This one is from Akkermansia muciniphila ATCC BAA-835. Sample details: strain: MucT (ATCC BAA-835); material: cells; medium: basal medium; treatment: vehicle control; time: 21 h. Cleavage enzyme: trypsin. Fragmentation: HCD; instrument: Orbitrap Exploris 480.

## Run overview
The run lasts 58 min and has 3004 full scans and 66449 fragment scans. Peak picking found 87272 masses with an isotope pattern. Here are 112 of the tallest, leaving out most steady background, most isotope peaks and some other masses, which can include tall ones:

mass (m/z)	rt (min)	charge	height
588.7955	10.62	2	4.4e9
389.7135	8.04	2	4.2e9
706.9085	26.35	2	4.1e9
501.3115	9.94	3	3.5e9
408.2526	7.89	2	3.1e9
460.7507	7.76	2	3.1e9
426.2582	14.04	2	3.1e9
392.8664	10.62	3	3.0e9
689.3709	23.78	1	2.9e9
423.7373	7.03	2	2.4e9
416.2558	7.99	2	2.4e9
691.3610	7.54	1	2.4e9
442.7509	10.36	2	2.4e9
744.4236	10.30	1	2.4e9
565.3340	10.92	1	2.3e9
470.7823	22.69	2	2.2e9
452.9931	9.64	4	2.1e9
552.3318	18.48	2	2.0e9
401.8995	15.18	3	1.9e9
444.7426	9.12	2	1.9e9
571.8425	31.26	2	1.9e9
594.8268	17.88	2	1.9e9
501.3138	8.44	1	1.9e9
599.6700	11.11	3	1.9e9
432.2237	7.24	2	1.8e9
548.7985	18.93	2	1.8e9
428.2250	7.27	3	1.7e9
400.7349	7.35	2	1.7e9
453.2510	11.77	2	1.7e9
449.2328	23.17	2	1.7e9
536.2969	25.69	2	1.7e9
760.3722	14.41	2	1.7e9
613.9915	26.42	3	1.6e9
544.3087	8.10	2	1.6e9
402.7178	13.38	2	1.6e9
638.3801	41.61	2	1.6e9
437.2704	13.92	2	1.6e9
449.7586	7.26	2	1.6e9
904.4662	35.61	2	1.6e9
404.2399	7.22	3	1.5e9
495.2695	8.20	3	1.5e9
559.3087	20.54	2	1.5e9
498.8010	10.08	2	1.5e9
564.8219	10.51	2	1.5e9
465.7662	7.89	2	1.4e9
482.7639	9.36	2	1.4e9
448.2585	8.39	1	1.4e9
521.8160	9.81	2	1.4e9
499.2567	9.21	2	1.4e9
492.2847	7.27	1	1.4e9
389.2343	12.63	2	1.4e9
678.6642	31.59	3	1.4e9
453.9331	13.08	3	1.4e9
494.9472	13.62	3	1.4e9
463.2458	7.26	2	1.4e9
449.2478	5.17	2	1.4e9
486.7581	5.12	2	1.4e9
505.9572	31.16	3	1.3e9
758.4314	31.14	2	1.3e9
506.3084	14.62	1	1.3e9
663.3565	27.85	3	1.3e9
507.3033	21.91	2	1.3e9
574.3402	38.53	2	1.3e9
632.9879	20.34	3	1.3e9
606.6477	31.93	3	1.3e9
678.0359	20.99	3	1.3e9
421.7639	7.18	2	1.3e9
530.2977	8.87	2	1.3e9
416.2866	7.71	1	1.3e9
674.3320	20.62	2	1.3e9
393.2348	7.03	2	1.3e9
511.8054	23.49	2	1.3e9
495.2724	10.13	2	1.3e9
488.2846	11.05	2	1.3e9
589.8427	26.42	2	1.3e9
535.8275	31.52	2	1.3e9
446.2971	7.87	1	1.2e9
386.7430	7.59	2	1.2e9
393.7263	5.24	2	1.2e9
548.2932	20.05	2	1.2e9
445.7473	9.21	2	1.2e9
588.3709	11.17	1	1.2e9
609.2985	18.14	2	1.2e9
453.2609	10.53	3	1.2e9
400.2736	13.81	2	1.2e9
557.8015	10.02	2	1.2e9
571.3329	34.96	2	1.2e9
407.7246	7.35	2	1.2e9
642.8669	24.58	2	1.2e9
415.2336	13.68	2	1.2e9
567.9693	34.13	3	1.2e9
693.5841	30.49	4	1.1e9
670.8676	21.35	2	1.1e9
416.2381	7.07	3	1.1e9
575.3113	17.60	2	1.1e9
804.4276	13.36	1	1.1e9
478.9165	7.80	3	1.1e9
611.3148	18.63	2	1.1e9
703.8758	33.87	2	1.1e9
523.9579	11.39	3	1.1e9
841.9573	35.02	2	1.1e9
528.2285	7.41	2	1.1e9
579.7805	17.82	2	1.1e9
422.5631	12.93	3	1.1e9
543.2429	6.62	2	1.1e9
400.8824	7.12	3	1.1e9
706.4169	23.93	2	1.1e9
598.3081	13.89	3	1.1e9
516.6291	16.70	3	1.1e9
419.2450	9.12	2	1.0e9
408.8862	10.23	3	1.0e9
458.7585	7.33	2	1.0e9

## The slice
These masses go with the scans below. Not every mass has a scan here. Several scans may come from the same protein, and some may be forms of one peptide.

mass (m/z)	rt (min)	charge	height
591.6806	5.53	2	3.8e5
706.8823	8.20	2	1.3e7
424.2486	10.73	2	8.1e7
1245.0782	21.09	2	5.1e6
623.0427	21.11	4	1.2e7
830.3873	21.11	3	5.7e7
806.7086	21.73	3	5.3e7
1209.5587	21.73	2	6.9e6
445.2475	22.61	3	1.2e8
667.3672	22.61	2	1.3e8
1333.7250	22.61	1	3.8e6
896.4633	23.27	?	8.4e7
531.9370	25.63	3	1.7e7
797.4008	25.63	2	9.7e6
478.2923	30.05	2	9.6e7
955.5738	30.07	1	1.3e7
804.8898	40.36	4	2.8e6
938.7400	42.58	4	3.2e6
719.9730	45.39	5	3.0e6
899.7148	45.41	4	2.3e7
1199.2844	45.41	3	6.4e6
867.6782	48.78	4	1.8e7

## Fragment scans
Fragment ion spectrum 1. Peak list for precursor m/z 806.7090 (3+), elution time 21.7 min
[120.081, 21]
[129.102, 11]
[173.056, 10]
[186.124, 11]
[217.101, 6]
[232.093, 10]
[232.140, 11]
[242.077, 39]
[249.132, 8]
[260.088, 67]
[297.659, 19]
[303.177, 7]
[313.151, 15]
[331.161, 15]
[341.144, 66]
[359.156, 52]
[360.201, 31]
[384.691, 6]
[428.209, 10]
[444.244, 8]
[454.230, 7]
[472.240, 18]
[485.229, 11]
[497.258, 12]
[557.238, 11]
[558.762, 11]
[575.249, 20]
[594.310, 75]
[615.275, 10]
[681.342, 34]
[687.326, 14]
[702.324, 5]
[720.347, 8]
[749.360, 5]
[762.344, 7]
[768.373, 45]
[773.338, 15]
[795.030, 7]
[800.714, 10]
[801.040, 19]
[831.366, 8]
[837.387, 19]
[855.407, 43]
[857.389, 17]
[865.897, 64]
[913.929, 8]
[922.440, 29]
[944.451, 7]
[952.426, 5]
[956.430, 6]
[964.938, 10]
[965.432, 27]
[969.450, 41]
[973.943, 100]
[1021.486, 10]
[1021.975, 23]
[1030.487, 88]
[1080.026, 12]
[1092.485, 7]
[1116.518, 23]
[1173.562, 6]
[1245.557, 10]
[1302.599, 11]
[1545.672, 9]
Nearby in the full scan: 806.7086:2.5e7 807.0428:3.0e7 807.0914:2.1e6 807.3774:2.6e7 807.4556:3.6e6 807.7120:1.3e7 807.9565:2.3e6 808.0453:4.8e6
Fragment annotation: 232.140 (y2) | 303.177 (y3) | 360.201 (y4) | 497.258 (y5) | 249.132 (y5^2+) | 594.310 (y6) | 297.659 (y6^2+) | 681.342 (y7) | 768.373 (y8) | 384.691 (y8^2+) | 855.407 (y9) | 428.209 (y9^2+) | 969.450 (y10) | 485.229 (y10^2+) | 1116.518 (y11) | 558.762 (y11^2+) | 1245.557 (y12) | 1545.672 (y15) | 773.338 (y15^2+) | 837.387 (y16^2+) | 865.897 (y17^2+) | 922.440 (y18^2+) | 973.943 (y19^2+) | 1030.487 (y20^2+) | 1080.026 (y21^2+) | 720.347 (y21^3+) | 749.360 (y22^3+) | 173.056 (b2) | 260.088 (b3) | 359.156 (b4) | 472.240 (b5) | 575.249 (b6) | 1173.562 (b12) | 1302.599 (b13) | 952.426 (y10-17) | 857.389 (y17-17^2+) | 913.929 (y18-17^2+) | 964.938 (y19-18^2+) | 965.432 (y19-17^2+) | 1021.486 (y20-18^2+) | 1021.975 (y20-17^2+) | 242.077 (b3-18) | 341.144 (b4-18) | 454.230 (b5-18) | 557.238 (b6-18) | 232.093 (a3) | 331.161 (a4) | 444.244 (a5) | 801.040 (precursor-17^3+) | 186.124 (int. GK) | 217.101 (int. IC) | 120.081 (imm F)
Ranked matches:
1) DGSVICIGKGNEEFNSSSPHGAGR (99%)
From: 3'-phosphate/5'-hydroxy nucleic acid ligase (Amuc_0909, B2UQK6)

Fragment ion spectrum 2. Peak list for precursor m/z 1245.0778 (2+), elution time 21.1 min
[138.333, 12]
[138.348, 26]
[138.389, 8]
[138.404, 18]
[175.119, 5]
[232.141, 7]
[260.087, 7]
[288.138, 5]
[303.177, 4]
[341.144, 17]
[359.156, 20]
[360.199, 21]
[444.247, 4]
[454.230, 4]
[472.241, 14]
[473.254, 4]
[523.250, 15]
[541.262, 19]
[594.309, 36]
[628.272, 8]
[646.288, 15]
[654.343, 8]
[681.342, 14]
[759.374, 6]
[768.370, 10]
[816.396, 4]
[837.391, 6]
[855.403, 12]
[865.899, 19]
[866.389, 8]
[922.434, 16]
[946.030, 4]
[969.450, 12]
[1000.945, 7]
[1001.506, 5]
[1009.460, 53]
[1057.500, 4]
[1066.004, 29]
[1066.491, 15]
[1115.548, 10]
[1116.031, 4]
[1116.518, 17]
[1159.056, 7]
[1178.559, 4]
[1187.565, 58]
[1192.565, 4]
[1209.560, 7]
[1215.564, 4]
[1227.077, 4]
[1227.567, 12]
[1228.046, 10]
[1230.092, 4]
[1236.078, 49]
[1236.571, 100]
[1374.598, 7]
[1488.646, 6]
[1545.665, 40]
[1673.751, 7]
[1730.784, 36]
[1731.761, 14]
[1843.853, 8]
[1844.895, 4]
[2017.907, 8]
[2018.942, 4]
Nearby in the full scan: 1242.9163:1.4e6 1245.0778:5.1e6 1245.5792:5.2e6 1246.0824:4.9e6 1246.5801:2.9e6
Compared with scan 1, this peptide measures about 71.04 Da heavier. The peaks in common include scan 1's y8, y9, y10, y11, y15, y16^2+, y17^2+ and y18^2+. Shifted by that mass, divided by the ion's charge: scan 1's b6 to 646.288, y19^2+ to 1009.460, y20^2+ to 1066.004.
Fragment annotation: 175.119 (y1) | 232.141 (y2) | 303.177 (y3) | 360.199 (y4) | 594.309 (y6) | 681.342 (y7) | 768.370 (y8) | 855.403 (y9) | 969.450 (y10) | 1116.518 (y11) | 1374.598 (y13) | 1488.646 (y14) | 1545.665 (y15) | 1673.751 (y16) | 837.391 (y16^2+) | 1730.784 (y17) | 865.899 (y17^2+) | 1843.853 (y18) | 922.434 (y18^2+) | 2017.907 (y19) | 1009.460 (y19^2+) | 1066.004 (y20^2+) | 1159.056 (y22^2+) | 1187.565 (y23^2+) | 260.087 (b3) | 359.156 (b4) | 472.241 (b5) | 646.288 (b6) | 759.374 (b7) | 816.396 (b8) | 1001.506 (b10) | 1115.548 (b11) | 1000.945 (y19-17^2+) | 1057.500 (y20-17^2+) | 1178.559 (y23-18^2+) | 341.144 (b4-18) | 454.230 (b5-18) | 628.272 (b6-18) | 1227.567 (b12-17) | 444.247 (a5) | 1236.078 (precursor-18^2+) | 1236.571 (precursor-17^2+) | 288.138 (int. IC[Propionamide]) | 473.254 (int. C[Propionamide]IGK)
Ranked matches:
1) DGSVIC[Propionamide]IGKGNEEFNSSSPHGAGR (90%)
From: 3'-phosphate/5'-hydroxy nucleic acid ligase (Amuc_0909, B2UQK6)

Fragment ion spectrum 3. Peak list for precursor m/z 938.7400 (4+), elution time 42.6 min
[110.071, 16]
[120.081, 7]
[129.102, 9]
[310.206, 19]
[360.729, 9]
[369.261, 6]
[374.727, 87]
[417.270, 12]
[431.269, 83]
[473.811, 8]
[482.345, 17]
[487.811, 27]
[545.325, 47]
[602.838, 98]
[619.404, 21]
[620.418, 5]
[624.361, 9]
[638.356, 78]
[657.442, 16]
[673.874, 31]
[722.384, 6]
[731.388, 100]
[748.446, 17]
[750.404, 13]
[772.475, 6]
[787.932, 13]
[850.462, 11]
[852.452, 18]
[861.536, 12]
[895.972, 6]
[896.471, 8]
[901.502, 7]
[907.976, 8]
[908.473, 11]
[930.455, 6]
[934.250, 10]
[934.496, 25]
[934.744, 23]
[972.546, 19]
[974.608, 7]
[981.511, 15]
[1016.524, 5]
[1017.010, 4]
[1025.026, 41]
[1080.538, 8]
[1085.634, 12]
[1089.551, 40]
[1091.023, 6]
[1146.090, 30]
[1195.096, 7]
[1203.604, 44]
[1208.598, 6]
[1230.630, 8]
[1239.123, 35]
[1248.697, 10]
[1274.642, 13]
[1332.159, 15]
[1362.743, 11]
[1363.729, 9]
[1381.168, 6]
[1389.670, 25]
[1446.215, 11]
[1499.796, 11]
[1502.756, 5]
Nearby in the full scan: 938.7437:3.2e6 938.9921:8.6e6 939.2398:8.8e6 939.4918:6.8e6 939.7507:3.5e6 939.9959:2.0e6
Fragment annotation: 657.442 (y5) | 772.475 (y6) | 901.502 (y7) | 972.546 (y8) | 1085.634 (y9) | 1248.697 (y10) | 1362.743 (y11) | 1499.796 (y12) | 750.404 (y12^2+) | 850.462 (y14^2+) | 907.976 (y15^2+) | 981.511 (y16^2+) | 1025.026 (y17^2+) | 1089.551 (y18^2+) | 1146.090 (y19^2+) | 1203.604 (y20^2+) | 1239.123 (y21^2+) | 1274.642 (y22^2+) | 1332.159 (y23^2+) | 1389.670 (y24^2+) | 1446.215 (y25^2+) | 1502.756 (y26^2+) | 369.261 (b3) | 482.345 (b4) | 619.404 (b5) | 310.206 (b5^2+) | 748.446 (b6) | 374.727 (b6^2+) | 861.536 (b7) | 431.269 (b7^2+) | 974.608 (b8) | 487.811 (b8^2+) | 545.325 (b9^2+) | 602.838 (b10^2+) | 638.356 (b11^2+) | 673.874 (b12^2+) | 731.388 (b13^2+) | 787.932 (b14^2+) | 852.452 (b15^2+) | 895.972 (b16^2+) | 129.102 (y1-18) | 1016.524 (y17-17^2+) | 1080.538 (y18-18^2+) | 1195.096 (y20-17^2+) | 1381.168 (y24-17^2+) | 120.081 (b2-17^2+) | 722.384 (b13-18^2+) | 110.071 (imm H) | 896.471 (b16^2+ M+1) | 908.473 (y15^2+ M+1)
Ranked matches:
1) RVILHELLDDAADLESFDTVHNYIAEDQIIRK (99%)
From: 3'-phosphate/5'-hydroxy nucleic acid ligase (Amuc_0909, B2UQK6)

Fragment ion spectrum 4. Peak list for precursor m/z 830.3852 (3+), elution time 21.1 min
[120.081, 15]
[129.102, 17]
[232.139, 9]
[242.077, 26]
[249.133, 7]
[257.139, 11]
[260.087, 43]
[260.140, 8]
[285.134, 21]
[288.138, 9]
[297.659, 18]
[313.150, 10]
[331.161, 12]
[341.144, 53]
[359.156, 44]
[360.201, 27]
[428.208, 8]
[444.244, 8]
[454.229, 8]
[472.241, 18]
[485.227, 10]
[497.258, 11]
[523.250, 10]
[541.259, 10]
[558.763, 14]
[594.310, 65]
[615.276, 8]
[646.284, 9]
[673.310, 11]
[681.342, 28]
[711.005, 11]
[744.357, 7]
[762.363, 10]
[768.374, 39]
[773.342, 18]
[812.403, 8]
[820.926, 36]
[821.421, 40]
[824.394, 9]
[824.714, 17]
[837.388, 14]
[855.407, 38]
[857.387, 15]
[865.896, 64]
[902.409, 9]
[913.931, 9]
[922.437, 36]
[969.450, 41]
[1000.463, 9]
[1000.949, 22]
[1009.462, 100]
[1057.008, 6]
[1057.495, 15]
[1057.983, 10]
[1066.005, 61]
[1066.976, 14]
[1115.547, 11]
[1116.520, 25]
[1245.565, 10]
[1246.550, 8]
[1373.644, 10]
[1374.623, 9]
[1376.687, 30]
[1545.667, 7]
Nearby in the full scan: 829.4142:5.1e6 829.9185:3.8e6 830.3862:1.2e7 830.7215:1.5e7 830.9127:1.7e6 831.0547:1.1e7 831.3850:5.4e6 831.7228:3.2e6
The same neutral mass as scan 2, at another charge and at about the same time. Shared peaks include scan 2's y10, y11, y15, y16^2+, y17^2+, y18^2+, y19^2+ and y20^2+.
Fragment annotation: 232.139 (y2) | 360.201 (y4) | 497.258 (y5) | 249.133 (y5^2+) | 594.310 (y6) | 297.659 (y6^2+) | 681.342 (y7) | 768.374 (y8) | 855.407 (y9) | 428.208 (y9^2+) | 969.450 (y10) | 485.227 (y10^2+) | 1116.520 (y11) | 558.763 (y11^2+) | 1245.565 (y12) | 1545.667 (y15) | 773.342 (y15^2+) | 837.388 (y16^2+) | 865.896 (y17^2+) | 922.437 (y18^2+) | 1009.462 (y19^2+) | 1066.005 (y20^2+) | 260.087 (b3) | 359.156 (b4) | 472.241 (b5) | 646.284 (b6) | 1115.547 (b11) | 1373.644 (b13) | 857.387 (y17-17^2+) | 913.931 (y18-17^2+) | 1000.463 (y19-18^2+) | 1000.949 (y19-17^2+) | 1057.495 (y20-17^2+) | 242.077 (b3-18) | 341.144 (b4-18) | 454.229 (b5-18) | 331.161 (a4) | 444.244 (a5) | 824.714 (precursor-17^3+) | 288.138 (int. IC[Propionamide]) | 120.081 (imm F)
Ranked matches:
1) DGSVIC[Propionamide]IGKGNEEFNSSSPHGAGR (90%)
From: 3'-phosphate/5'-hydroxy nucleic acid ligase (Amuc_0909, B2UQK6)

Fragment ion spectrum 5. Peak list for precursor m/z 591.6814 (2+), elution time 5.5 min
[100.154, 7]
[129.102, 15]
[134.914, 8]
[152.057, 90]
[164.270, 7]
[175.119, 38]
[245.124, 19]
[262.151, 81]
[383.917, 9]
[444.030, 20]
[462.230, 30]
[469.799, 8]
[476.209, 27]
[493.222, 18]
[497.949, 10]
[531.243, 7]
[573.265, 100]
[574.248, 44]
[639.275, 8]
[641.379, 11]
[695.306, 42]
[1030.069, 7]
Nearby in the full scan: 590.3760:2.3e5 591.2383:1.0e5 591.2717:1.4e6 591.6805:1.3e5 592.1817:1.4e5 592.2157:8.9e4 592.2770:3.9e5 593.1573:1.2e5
Fragment annotation: -
Ranked matches: not identified

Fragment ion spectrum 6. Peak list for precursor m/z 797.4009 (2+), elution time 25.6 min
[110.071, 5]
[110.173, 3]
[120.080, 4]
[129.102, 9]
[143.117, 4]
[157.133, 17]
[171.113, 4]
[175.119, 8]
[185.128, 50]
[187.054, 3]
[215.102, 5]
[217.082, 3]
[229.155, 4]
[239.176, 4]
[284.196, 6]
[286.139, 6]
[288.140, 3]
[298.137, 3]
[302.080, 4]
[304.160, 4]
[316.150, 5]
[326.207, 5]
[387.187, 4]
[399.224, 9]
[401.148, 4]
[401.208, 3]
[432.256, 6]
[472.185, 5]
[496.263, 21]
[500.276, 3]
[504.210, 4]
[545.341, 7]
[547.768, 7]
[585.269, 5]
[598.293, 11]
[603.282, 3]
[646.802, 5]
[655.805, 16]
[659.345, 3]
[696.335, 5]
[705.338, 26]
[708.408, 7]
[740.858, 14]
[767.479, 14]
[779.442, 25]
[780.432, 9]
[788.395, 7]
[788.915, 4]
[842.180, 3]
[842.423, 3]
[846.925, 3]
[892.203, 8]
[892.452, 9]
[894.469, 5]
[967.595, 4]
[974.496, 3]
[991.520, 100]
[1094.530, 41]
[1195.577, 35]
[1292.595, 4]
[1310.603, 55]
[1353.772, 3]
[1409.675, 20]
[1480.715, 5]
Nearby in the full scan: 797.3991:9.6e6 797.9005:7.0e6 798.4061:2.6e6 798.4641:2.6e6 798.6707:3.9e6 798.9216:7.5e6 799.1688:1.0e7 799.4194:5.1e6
Fragment annotation: 175.119 (y1) | 304.160 (y2) | 432.256 (y3) | 545.341 (y4) | 708.408 (y5) | 779.442 (y6) | 894.469 (y7) | 991.520 (y8) | 496.263 (y8^2+) | 1094.530 (y9) | 547.768 (y9^2+) | 1195.577 (y10) | 598.293 (y10^2+) | 1310.603 (y11) | 655.805 (y11^2+) | 1409.675 (y12) | 705.338 (y12^2+) | 1480.715 (y13) | 740.858 (y13^2+) | 185.128 (b2) | 284.196 (b3) | 399.224 (b4) | 500.276 (b5) | 603.282 (b6) | 974.496 (y8-17) | 1292.595 (y11-18) | 646.802 (y11-18^2+) | 696.335 (y12-18^2+) | 585.269 (b6-18) | 157.133 (a2) | 788.395 (precursor-18^2+) | 143.117 (int. AV-28) | 171.113 (int. AV) | 215.102 (int. VD) | 217.082 (int. DT) | 286.139 (int. AVD) | 298.137 (int. VDT-18) | 316.150 (int. VDT) | 387.187 (int. AVDT)
Ranked matches:
1) IAVDTCPDAYLKER (99%)
From: 3'-phosphate/5'-hydroxy nucleic acid ligase (Amuc_0909, B2UQK6)

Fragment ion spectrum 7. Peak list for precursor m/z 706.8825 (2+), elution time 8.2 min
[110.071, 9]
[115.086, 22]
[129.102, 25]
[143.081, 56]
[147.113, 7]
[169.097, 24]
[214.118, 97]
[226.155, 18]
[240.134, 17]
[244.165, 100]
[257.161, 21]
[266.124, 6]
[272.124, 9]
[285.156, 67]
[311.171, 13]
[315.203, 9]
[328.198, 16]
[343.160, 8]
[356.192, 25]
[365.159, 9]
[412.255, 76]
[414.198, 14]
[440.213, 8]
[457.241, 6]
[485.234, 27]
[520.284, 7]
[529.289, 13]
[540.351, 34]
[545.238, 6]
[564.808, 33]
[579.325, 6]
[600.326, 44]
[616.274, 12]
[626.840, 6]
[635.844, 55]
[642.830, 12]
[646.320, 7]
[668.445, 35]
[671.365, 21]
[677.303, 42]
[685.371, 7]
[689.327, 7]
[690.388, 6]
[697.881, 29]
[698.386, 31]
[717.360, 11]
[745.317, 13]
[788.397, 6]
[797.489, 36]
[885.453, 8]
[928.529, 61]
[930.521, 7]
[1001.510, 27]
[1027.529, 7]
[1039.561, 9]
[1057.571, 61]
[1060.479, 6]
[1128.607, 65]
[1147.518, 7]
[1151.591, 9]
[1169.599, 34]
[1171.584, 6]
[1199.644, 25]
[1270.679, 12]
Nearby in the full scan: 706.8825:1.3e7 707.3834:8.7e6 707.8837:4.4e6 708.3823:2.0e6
Fragment annotation: -
Ranked matches: no confident match

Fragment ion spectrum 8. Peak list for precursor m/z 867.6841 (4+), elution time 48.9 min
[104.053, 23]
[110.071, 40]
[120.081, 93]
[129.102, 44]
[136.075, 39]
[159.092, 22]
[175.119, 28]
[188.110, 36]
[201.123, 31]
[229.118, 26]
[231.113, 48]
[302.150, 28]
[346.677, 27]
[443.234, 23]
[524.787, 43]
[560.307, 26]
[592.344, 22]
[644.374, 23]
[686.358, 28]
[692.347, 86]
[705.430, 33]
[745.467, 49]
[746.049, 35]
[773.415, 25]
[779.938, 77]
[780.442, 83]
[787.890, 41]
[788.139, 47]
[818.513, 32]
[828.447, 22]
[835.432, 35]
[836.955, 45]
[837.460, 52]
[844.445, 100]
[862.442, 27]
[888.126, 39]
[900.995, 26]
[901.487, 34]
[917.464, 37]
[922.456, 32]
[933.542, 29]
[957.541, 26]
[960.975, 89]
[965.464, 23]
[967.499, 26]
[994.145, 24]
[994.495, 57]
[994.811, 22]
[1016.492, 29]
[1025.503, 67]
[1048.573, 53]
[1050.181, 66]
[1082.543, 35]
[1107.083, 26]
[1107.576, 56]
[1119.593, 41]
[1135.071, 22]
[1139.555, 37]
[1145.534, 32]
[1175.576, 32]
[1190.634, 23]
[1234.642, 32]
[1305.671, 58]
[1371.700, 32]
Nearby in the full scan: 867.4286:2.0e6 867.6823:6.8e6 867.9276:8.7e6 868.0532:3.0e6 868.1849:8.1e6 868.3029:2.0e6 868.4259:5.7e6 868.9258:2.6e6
Fragment annotation: 175.119 (y1) | 644.374 (y5) | 773.415 (y6) | 844.445 (y7) | 957.541 (y8) | 1234.642 (y10) | 1371.700 (y11) | 686.358 (y11^2+) | 917.464 (y15^2+) | 960.975 (y16^2+) | 1025.503 (y17^2+) | 1139.555 (y19^2+) | 592.344 (b5) | 705.430 (b6) | 818.513 (b7) | 933.542 (b8) | 1048.573 (b9) | 524.787 (b9^2+) | 1119.593 (b10) | 560.307 (b10^2+) | 1190.634 (b11) | 1305.671 (b12) | 1016.492 (y17-18^2+) | 201.123 (int. TV) | 229.118 (int. LD) | 110.071 (imm H) | 120.081 (imm F) | 136.075 (imm Y)
Ranked matches:
1) VILHELLDDAADLESFDTVHNYIAEDQIIR (90%)
From: 3'-phosphate/5'-hydroxy nucleic acid ligase (Amuc_0909, B2UQK6)

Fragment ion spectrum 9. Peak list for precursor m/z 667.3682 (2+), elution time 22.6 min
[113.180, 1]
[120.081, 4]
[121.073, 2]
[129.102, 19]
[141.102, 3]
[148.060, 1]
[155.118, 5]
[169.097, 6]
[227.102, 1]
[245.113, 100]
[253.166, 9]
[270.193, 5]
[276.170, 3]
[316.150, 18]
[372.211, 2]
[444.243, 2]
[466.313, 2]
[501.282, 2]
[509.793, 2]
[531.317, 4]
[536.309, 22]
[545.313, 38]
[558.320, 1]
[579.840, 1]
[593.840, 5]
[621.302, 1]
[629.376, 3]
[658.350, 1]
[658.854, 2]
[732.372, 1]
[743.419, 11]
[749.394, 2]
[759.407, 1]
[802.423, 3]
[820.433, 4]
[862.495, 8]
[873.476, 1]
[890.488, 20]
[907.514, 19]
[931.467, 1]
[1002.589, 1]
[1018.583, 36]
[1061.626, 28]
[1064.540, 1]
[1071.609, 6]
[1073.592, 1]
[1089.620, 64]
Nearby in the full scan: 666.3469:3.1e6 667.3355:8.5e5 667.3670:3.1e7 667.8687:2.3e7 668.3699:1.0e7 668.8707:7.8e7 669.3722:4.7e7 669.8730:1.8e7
Fragment annotation: 148.060 (y1) | 245.113 (y2) | 316.150 (y3) | 444.243 (y4) | 1064.540 (y9) | 270.193 (b2) | 466.313 (b4) | 629.376 (b5) | 743.419 (b6) | 372.211 (b6^2+) | 890.488 (b7) | 1018.583 (b8) | 509.793 (b8^2+) | 1089.620 (b9) | 545.313 (b9^2+) | 593.840 (b10^2+) | 227.102 (y2-18) | 253.166 (b2-17) | 501.282 (b8-17^2+) | 1071.609 (b9-18) | 536.309 (b9-18^2+) | 862.495 (a7) | 1061.626 (a9) | 658.854 (precursor-17^2+) | 141.102 (int. AP-28) | 169.097 (int. AP) | 276.170 (int. FK) | 621.302 (int. PVYNF) | 749.394 (int. PVYNFK) | 120.081 (imm F)
Ranked matches:
1) IRPVYNFKAPE (99%)
From: 3'-phosphate/5'-hydroxy nucleic acid ligase (Amuc_0909, B2UQK6)

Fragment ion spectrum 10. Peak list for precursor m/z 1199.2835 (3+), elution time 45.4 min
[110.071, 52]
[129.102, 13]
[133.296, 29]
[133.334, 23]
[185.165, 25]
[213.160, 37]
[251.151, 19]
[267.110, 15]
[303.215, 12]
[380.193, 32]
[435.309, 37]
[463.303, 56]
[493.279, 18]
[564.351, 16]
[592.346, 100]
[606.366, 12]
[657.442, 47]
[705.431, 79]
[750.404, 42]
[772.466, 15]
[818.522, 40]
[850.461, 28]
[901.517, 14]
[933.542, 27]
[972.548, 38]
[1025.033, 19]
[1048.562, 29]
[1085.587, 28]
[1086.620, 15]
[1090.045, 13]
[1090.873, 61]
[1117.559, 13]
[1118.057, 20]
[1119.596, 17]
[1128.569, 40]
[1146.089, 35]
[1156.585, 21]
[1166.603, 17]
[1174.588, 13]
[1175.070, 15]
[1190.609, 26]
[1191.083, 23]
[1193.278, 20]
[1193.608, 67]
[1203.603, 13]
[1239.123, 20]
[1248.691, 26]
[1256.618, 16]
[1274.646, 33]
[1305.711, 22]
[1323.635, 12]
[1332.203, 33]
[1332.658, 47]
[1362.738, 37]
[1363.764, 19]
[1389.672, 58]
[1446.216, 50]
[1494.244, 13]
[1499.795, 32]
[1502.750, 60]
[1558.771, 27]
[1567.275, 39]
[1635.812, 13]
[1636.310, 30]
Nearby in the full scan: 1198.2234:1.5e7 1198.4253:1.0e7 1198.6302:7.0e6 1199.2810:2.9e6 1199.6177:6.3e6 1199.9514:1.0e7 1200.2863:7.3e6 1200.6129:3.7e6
Relative to scan 8, this peptide measures about 128.12 Da heavier. Recurring here: scan 8's b5, b6, b7, b8, b9 and b10. Shifted by that mass, divided by the ion's charge: that scan's y6 to 901.517 (y7 here), y7 to 972.548 (y8 here), y10 to 1362.738 (y11 here), y11 to 1499.795 (y12 here), y11^2+ to 750.404 (y12^2+ here).
Fragment annotation: 303.215 (y2) | 657.442 (y5) | 772.466 (y6) | 901.517 (y7) | 972.548 (y8) | 1248.691 (y10) | 1362.738 (y11) | 1499.795 (y12) | 750.404 (y12^2+) | 850.461 (y14^2+) | 1025.033 (y17^2+) | 1146.089 (y19^2+) | 1203.603 (y20^2+) | 1239.123 (y21^2+) | 1274.646 (y22^2+) | 1389.672 (y24^2+) | 1446.216 (y25^2+) | 1502.750 (y26^2+) | 1567.275 (y27^2+) | 1635.812 (y28^2+) | 1090.873 (y28^3+) | 1128.569 (y29^3+) | 213.160 (b2) | 463.303 (b4) | 592.346 (b5) | 705.431 (b6) | 818.522 (b7) | 933.542 (b8) | 1048.562 (b9) | 1119.596 (b10) | 1117.559 (b20^2+) | 1174.588 (b21^2+) | 129.102 (y1-18) | 1323.635 (y23-17^2+) | 1494.244 (y26-17^2+) | 1558.771 (y27-17^2+) | 185.165 (a2) | 435.309 (a4) | 564.351 (a5) | 1193.278 (precursor-18^3+) | 1193.608 (precursor-17^3+) | 251.151 (int. LH) | 267.110 (int. HE) | 380.193 (int. LHE) | 493.279 (int. ILHE) | 110.071 (imm H) | 1118.057 (b20^2+ M+1) | 1636.310 (y28^2+ M+1)
Ranked matches:
1) VILHELLDDAADLESFDTVHNYIAEDQIIRK (99%)
From: 3'-phosphate/5'-hydroxy nucleic acid ligase (Amuc_0909, B2UQK6)

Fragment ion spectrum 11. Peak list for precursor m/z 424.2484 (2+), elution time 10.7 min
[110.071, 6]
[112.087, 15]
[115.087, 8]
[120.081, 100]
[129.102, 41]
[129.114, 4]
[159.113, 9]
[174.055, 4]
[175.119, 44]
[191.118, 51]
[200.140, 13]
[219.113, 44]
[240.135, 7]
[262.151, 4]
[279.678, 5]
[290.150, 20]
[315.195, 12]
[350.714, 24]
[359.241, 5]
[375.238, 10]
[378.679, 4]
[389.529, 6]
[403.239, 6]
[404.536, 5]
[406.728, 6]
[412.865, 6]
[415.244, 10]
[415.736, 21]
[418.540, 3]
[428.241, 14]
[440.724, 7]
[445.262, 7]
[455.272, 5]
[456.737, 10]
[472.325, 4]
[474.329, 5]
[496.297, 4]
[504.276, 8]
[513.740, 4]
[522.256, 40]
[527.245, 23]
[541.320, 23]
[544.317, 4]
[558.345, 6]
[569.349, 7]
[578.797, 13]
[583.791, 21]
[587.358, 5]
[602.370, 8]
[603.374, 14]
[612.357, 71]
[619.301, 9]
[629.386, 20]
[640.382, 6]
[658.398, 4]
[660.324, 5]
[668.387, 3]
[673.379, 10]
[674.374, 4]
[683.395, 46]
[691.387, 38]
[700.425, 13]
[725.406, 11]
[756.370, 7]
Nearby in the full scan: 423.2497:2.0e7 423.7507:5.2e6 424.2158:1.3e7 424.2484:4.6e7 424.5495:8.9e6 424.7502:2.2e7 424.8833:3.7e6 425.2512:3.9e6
Fragment annotation: 175.119 (y1) | 445.262 (y3) | 558.345 (y4) | 279.678 (y4^2+) | 629.386 (y5) | 315.195 (y5^2+) | 700.425 (y6) | 350.714 (y6^2+) | 219.113 (b2) | 290.150 (b3) | 403.239 (b4) | 673.379 (b6) | 428.241 (y3-17) | 541.320 (y4-17) | 612.357 (y5-17) | 683.395 (y6-17) | 191.118 (a2) | 262.151 (a3) | 375.238 (a4) | 415.244 (precursor-18^2+) | 415.736 (precursor-17^2+) | 455.272 (int. ALNR) | 112.087 (imm R-17) | 120.081 (imm F) | 129.114 (imm R)
Ranked matches:
1) FAALNRR (99%)
From: 3'-phosphate/5'-hydroxy nucleic acid ligase (Amuc_0909, B2UQK6)

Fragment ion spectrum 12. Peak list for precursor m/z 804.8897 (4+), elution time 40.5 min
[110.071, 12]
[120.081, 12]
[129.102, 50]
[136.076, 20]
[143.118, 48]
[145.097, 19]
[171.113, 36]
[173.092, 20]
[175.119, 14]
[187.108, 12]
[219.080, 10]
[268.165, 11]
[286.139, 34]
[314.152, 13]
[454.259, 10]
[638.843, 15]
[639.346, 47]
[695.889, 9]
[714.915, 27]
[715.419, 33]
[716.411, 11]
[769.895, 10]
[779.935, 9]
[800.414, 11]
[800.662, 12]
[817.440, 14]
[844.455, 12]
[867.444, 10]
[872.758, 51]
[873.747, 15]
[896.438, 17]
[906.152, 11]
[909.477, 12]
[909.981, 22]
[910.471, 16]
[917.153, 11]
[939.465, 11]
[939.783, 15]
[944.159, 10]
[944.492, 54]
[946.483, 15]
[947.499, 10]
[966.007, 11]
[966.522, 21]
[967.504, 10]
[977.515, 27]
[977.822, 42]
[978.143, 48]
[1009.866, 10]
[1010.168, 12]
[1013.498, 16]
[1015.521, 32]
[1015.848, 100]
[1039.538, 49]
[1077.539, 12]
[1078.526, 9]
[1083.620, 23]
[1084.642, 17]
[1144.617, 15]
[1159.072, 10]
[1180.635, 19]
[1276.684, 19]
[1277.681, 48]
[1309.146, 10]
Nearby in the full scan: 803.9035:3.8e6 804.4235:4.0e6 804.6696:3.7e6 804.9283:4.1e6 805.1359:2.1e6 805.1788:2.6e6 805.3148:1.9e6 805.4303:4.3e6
Fragment annotation: 175.119 (y1) | 817.440 (y7) | 946.483 (y8) | 769.895 (y13^2+) | 1013.498 (y18^2+) | 1077.539 (y19^2+) | 1159.072 (y20^2+) | 872.758 (y23^3+) | 939.465 (y25^3+) | 173.092 (b2) | 896.438 (b17^2+) | 800.414 (y7-17) | 268.165 (b3-18) | 145.097 (a2) | 110.071 (imm H) | 136.076 (imm Y)
Ranked matches:
1) ATLDEAPMAYKDGESVLDNIHETAEIVER (90%)
From: 3'-phosphate/5'-hydroxy nucleic acid ligase (Amuc_0909, B2UQK6)

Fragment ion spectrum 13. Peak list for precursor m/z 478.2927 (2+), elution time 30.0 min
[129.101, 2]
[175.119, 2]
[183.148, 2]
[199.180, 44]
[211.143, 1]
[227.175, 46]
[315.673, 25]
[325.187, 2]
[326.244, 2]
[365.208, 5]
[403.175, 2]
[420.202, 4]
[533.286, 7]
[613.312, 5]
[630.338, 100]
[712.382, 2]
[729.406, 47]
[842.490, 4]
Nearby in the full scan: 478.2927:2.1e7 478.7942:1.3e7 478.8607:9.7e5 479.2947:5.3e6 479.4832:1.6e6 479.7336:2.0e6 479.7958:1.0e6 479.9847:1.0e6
Fragment annotation: 175.119 (y1) | 420.202 (y3) | 533.286 (y4) | 630.338 (y5) | 315.673 (y5^2+) | 729.406 (y6) | 365.208 (y6^2+) | 842.490 (y7) | 227.175 (b2) | 326.244 (b3) | 403.175 (y3-17) | 613.312 (y5-17) | 712.382 (y6-17) | 199.180 (a2) | 183.148 (int. PL-28) | 211.143 (int. PL) | 325.187 (int. PLN)
Ranked matches:
1) LIVPLNMR (99%)
From: 3'-phosphate/5'-hydroxy nucleic acid ligase (Amuc_0909, B2UQK6)

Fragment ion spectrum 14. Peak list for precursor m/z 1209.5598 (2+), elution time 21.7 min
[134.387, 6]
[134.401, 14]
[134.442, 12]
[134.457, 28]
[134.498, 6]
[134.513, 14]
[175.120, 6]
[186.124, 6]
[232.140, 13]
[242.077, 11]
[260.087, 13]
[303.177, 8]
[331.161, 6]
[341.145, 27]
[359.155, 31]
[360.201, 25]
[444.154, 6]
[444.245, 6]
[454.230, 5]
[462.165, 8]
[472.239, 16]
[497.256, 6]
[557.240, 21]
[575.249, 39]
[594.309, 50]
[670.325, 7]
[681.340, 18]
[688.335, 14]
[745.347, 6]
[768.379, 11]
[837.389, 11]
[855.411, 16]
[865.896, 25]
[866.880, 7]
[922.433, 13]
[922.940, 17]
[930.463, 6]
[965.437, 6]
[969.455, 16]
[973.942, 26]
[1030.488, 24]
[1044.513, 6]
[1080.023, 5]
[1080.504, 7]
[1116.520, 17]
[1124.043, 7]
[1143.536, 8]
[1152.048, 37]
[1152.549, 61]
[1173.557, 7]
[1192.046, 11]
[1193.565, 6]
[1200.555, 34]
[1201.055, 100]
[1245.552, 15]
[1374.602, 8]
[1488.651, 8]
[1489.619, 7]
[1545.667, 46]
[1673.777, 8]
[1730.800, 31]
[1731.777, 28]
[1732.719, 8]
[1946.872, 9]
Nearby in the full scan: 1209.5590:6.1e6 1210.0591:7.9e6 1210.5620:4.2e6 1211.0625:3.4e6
Same neutral mass as scan 1, in a different charge state and at about the same time. Shared peaks include scan 1's y12, y15, y16^2+, y17^2+, y18^2+, y19^2+, y20^2+ and y21^2+.
Fragment annotation: 175.120 (y1) | 232.140 (y2) | 303.177 (y3) | 360.201 (y4) | 497.256 (y5) | 594.309 (y6) | 681.340 (y7) | 768.379 (y8) | 855.411 (y9) | 969.455 (y10) | 1116.520 (y11) | 1245.552 (y12) | 1374.602 (y13) | 1488.651 (y14) | 1545.667 (y15) | 1673.777 (y16) | 837.389 (y16^2+) | 1730.800 (y17) | 865.896 (y17^2+) | 922.433 (y18^2+) | 1946.872 (y19) | 973.942 (y19^2+) | 1030.488 (y20^2+) | 1080.023 (y21^2+) | 1152.048 (y23^2+) | 260.087 (b3) | 359.155 (b4) | 472.239 (b5) | 575.249 (b6) | 688.335 (b7) | 745.347 (b8) | 930.463 (b10) | 1044.513 (b11) | 1173.557 (b12) | 965.437 (y19-17^2+) | 1143.536 (y23-17^2+) | 242.077 (b3-18) | 341.145 (b4-18) | 454.230 (b5-18) | 557.240 (b6-18) | 670.325 (b7-18) | 331.161 (a4) | 444.245 (a5) | 1200.555 (precursor-18^2+) | 1201.055 (precursor-17^2+) | 186.124 (int. GK) | 922.940 (y18^2+ M+1) | 1152.549 (y23^2+ M+1)
Ranked matches:
1) DGSVICIGKGNEEFNSSSPHGAGR (99%)
From: 3'-phosphate/5'-hydroxy nucleic acid ligase (Amuc_0909, B2UQK6)

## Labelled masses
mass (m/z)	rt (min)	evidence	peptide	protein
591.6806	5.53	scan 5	unlabelled	-
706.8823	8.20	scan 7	unlabelled	-
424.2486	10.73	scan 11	FAALNRR	3'-phosphate/5'-hydroxy nucleic acid ligase (B2UQK6)
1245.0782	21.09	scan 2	DGSVIC[Propionamide]IGKGNEEFNSSSPHGAGR	3'-phosphate/5'-hydroxy nucleic acid ligase (B2UQK6)
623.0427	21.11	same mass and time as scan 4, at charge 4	DGSVIC[Propionamide]IGKGNEEFNSSSPHGAGR	3'-phosphate/5'-hydroxy nucleic acid ligase (B2UQK6)
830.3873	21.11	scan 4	DGSVIC[Propionamide]IGKGNEEFNSSSPHGAGR	3'-phosphate/5'-hydroxy nucleic acid ligase (B2UQK6)
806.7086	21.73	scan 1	DGSVICIGKGNEEFNSSSPHGAGR	3'-phosphate/5'-hydroxy nucleic acid ligase (B2UQK6)
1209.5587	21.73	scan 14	DGSVICIGKGNEEFNSSSPHGAGR	3'-phosphate/5'-hydroxy nucleic acid ligase (B2UQK6)
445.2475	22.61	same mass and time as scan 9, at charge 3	IRPVYNFKAPE	3'-phosphate/5'-hydroxy nucleic acid ligase (B2UQK6)
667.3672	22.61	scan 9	IRPVYNFKAPE	3'-phosphate/5'-hydroxy nucleic acid ligase (B2UQK6)
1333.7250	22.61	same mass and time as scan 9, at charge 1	IRPVYNFKAPE	3'-phosphate/5'-hydroxy nucleic acid ligase (B2UQK6)
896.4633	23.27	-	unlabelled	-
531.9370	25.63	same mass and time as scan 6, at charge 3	IAVDTCPDAYLKER	3'-phosphate/5'-hydroxy nucleic acid ligase (B2UQK6)
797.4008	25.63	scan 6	IAVDTCPDAYLKER	3'-phosphate/5'-hydroxy nucleic acid ligase (B2UQK6)
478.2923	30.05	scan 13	LIVPLNMR	3'-phosphate/5'-hydroxy nucleic acid ligase (B2UQK6)
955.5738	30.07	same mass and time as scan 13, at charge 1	LIVPLNMR	3'-phosphate/5'-hydroxy nucleic acid ligase (B2UQK6)
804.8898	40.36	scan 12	ATLDEAPMAYKDGESVLDNIHETAEIVER	3'-phosphate/5'-hydroxy nucleic acid ligase (B2UQK6)
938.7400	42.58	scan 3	RVILHELLDDAADLESFDTVHNYIAEDQIIRK	3'-phosphate/5'-hydroxy nucleic acid ligase (B2UQK6)
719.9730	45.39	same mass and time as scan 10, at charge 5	VILHELLDDAADLESFDTVHNYIAEDQIIRK	3'-phosphate/5'-hydroxy nucleic acid ligase (B2UQK6)
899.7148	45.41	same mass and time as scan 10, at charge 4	VILHELLDDAADLESFDTVHNYIAEDQIIRK	3'-phosphate/5'-hydroxy nucleic acid ligase (B2UQK6)
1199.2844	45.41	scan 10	VILHELLDDAADLESFDTVHNYIAEDQIIRK	3'-phosphate/5'-hydroxy nucleic acid ligase (B2UQK6)
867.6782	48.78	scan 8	VILHELLDDAADLESFDTVHNYIAEDQIIR	3'-phosphate/5'-hydroxy nucleic acid ligase (B2UQK6)

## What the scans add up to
- Scans 1, 2, 3, 4, 6, 8, 9, 10, 11, 12, 13 and 14: 9 peptides of 3'-phosphate/5'-hydroxy nucleic acid ligase (Amuc_0909, B2UQK6). These scans cover residues 184-197, 222-259, 270-301 and 332-371 of its 371 residues.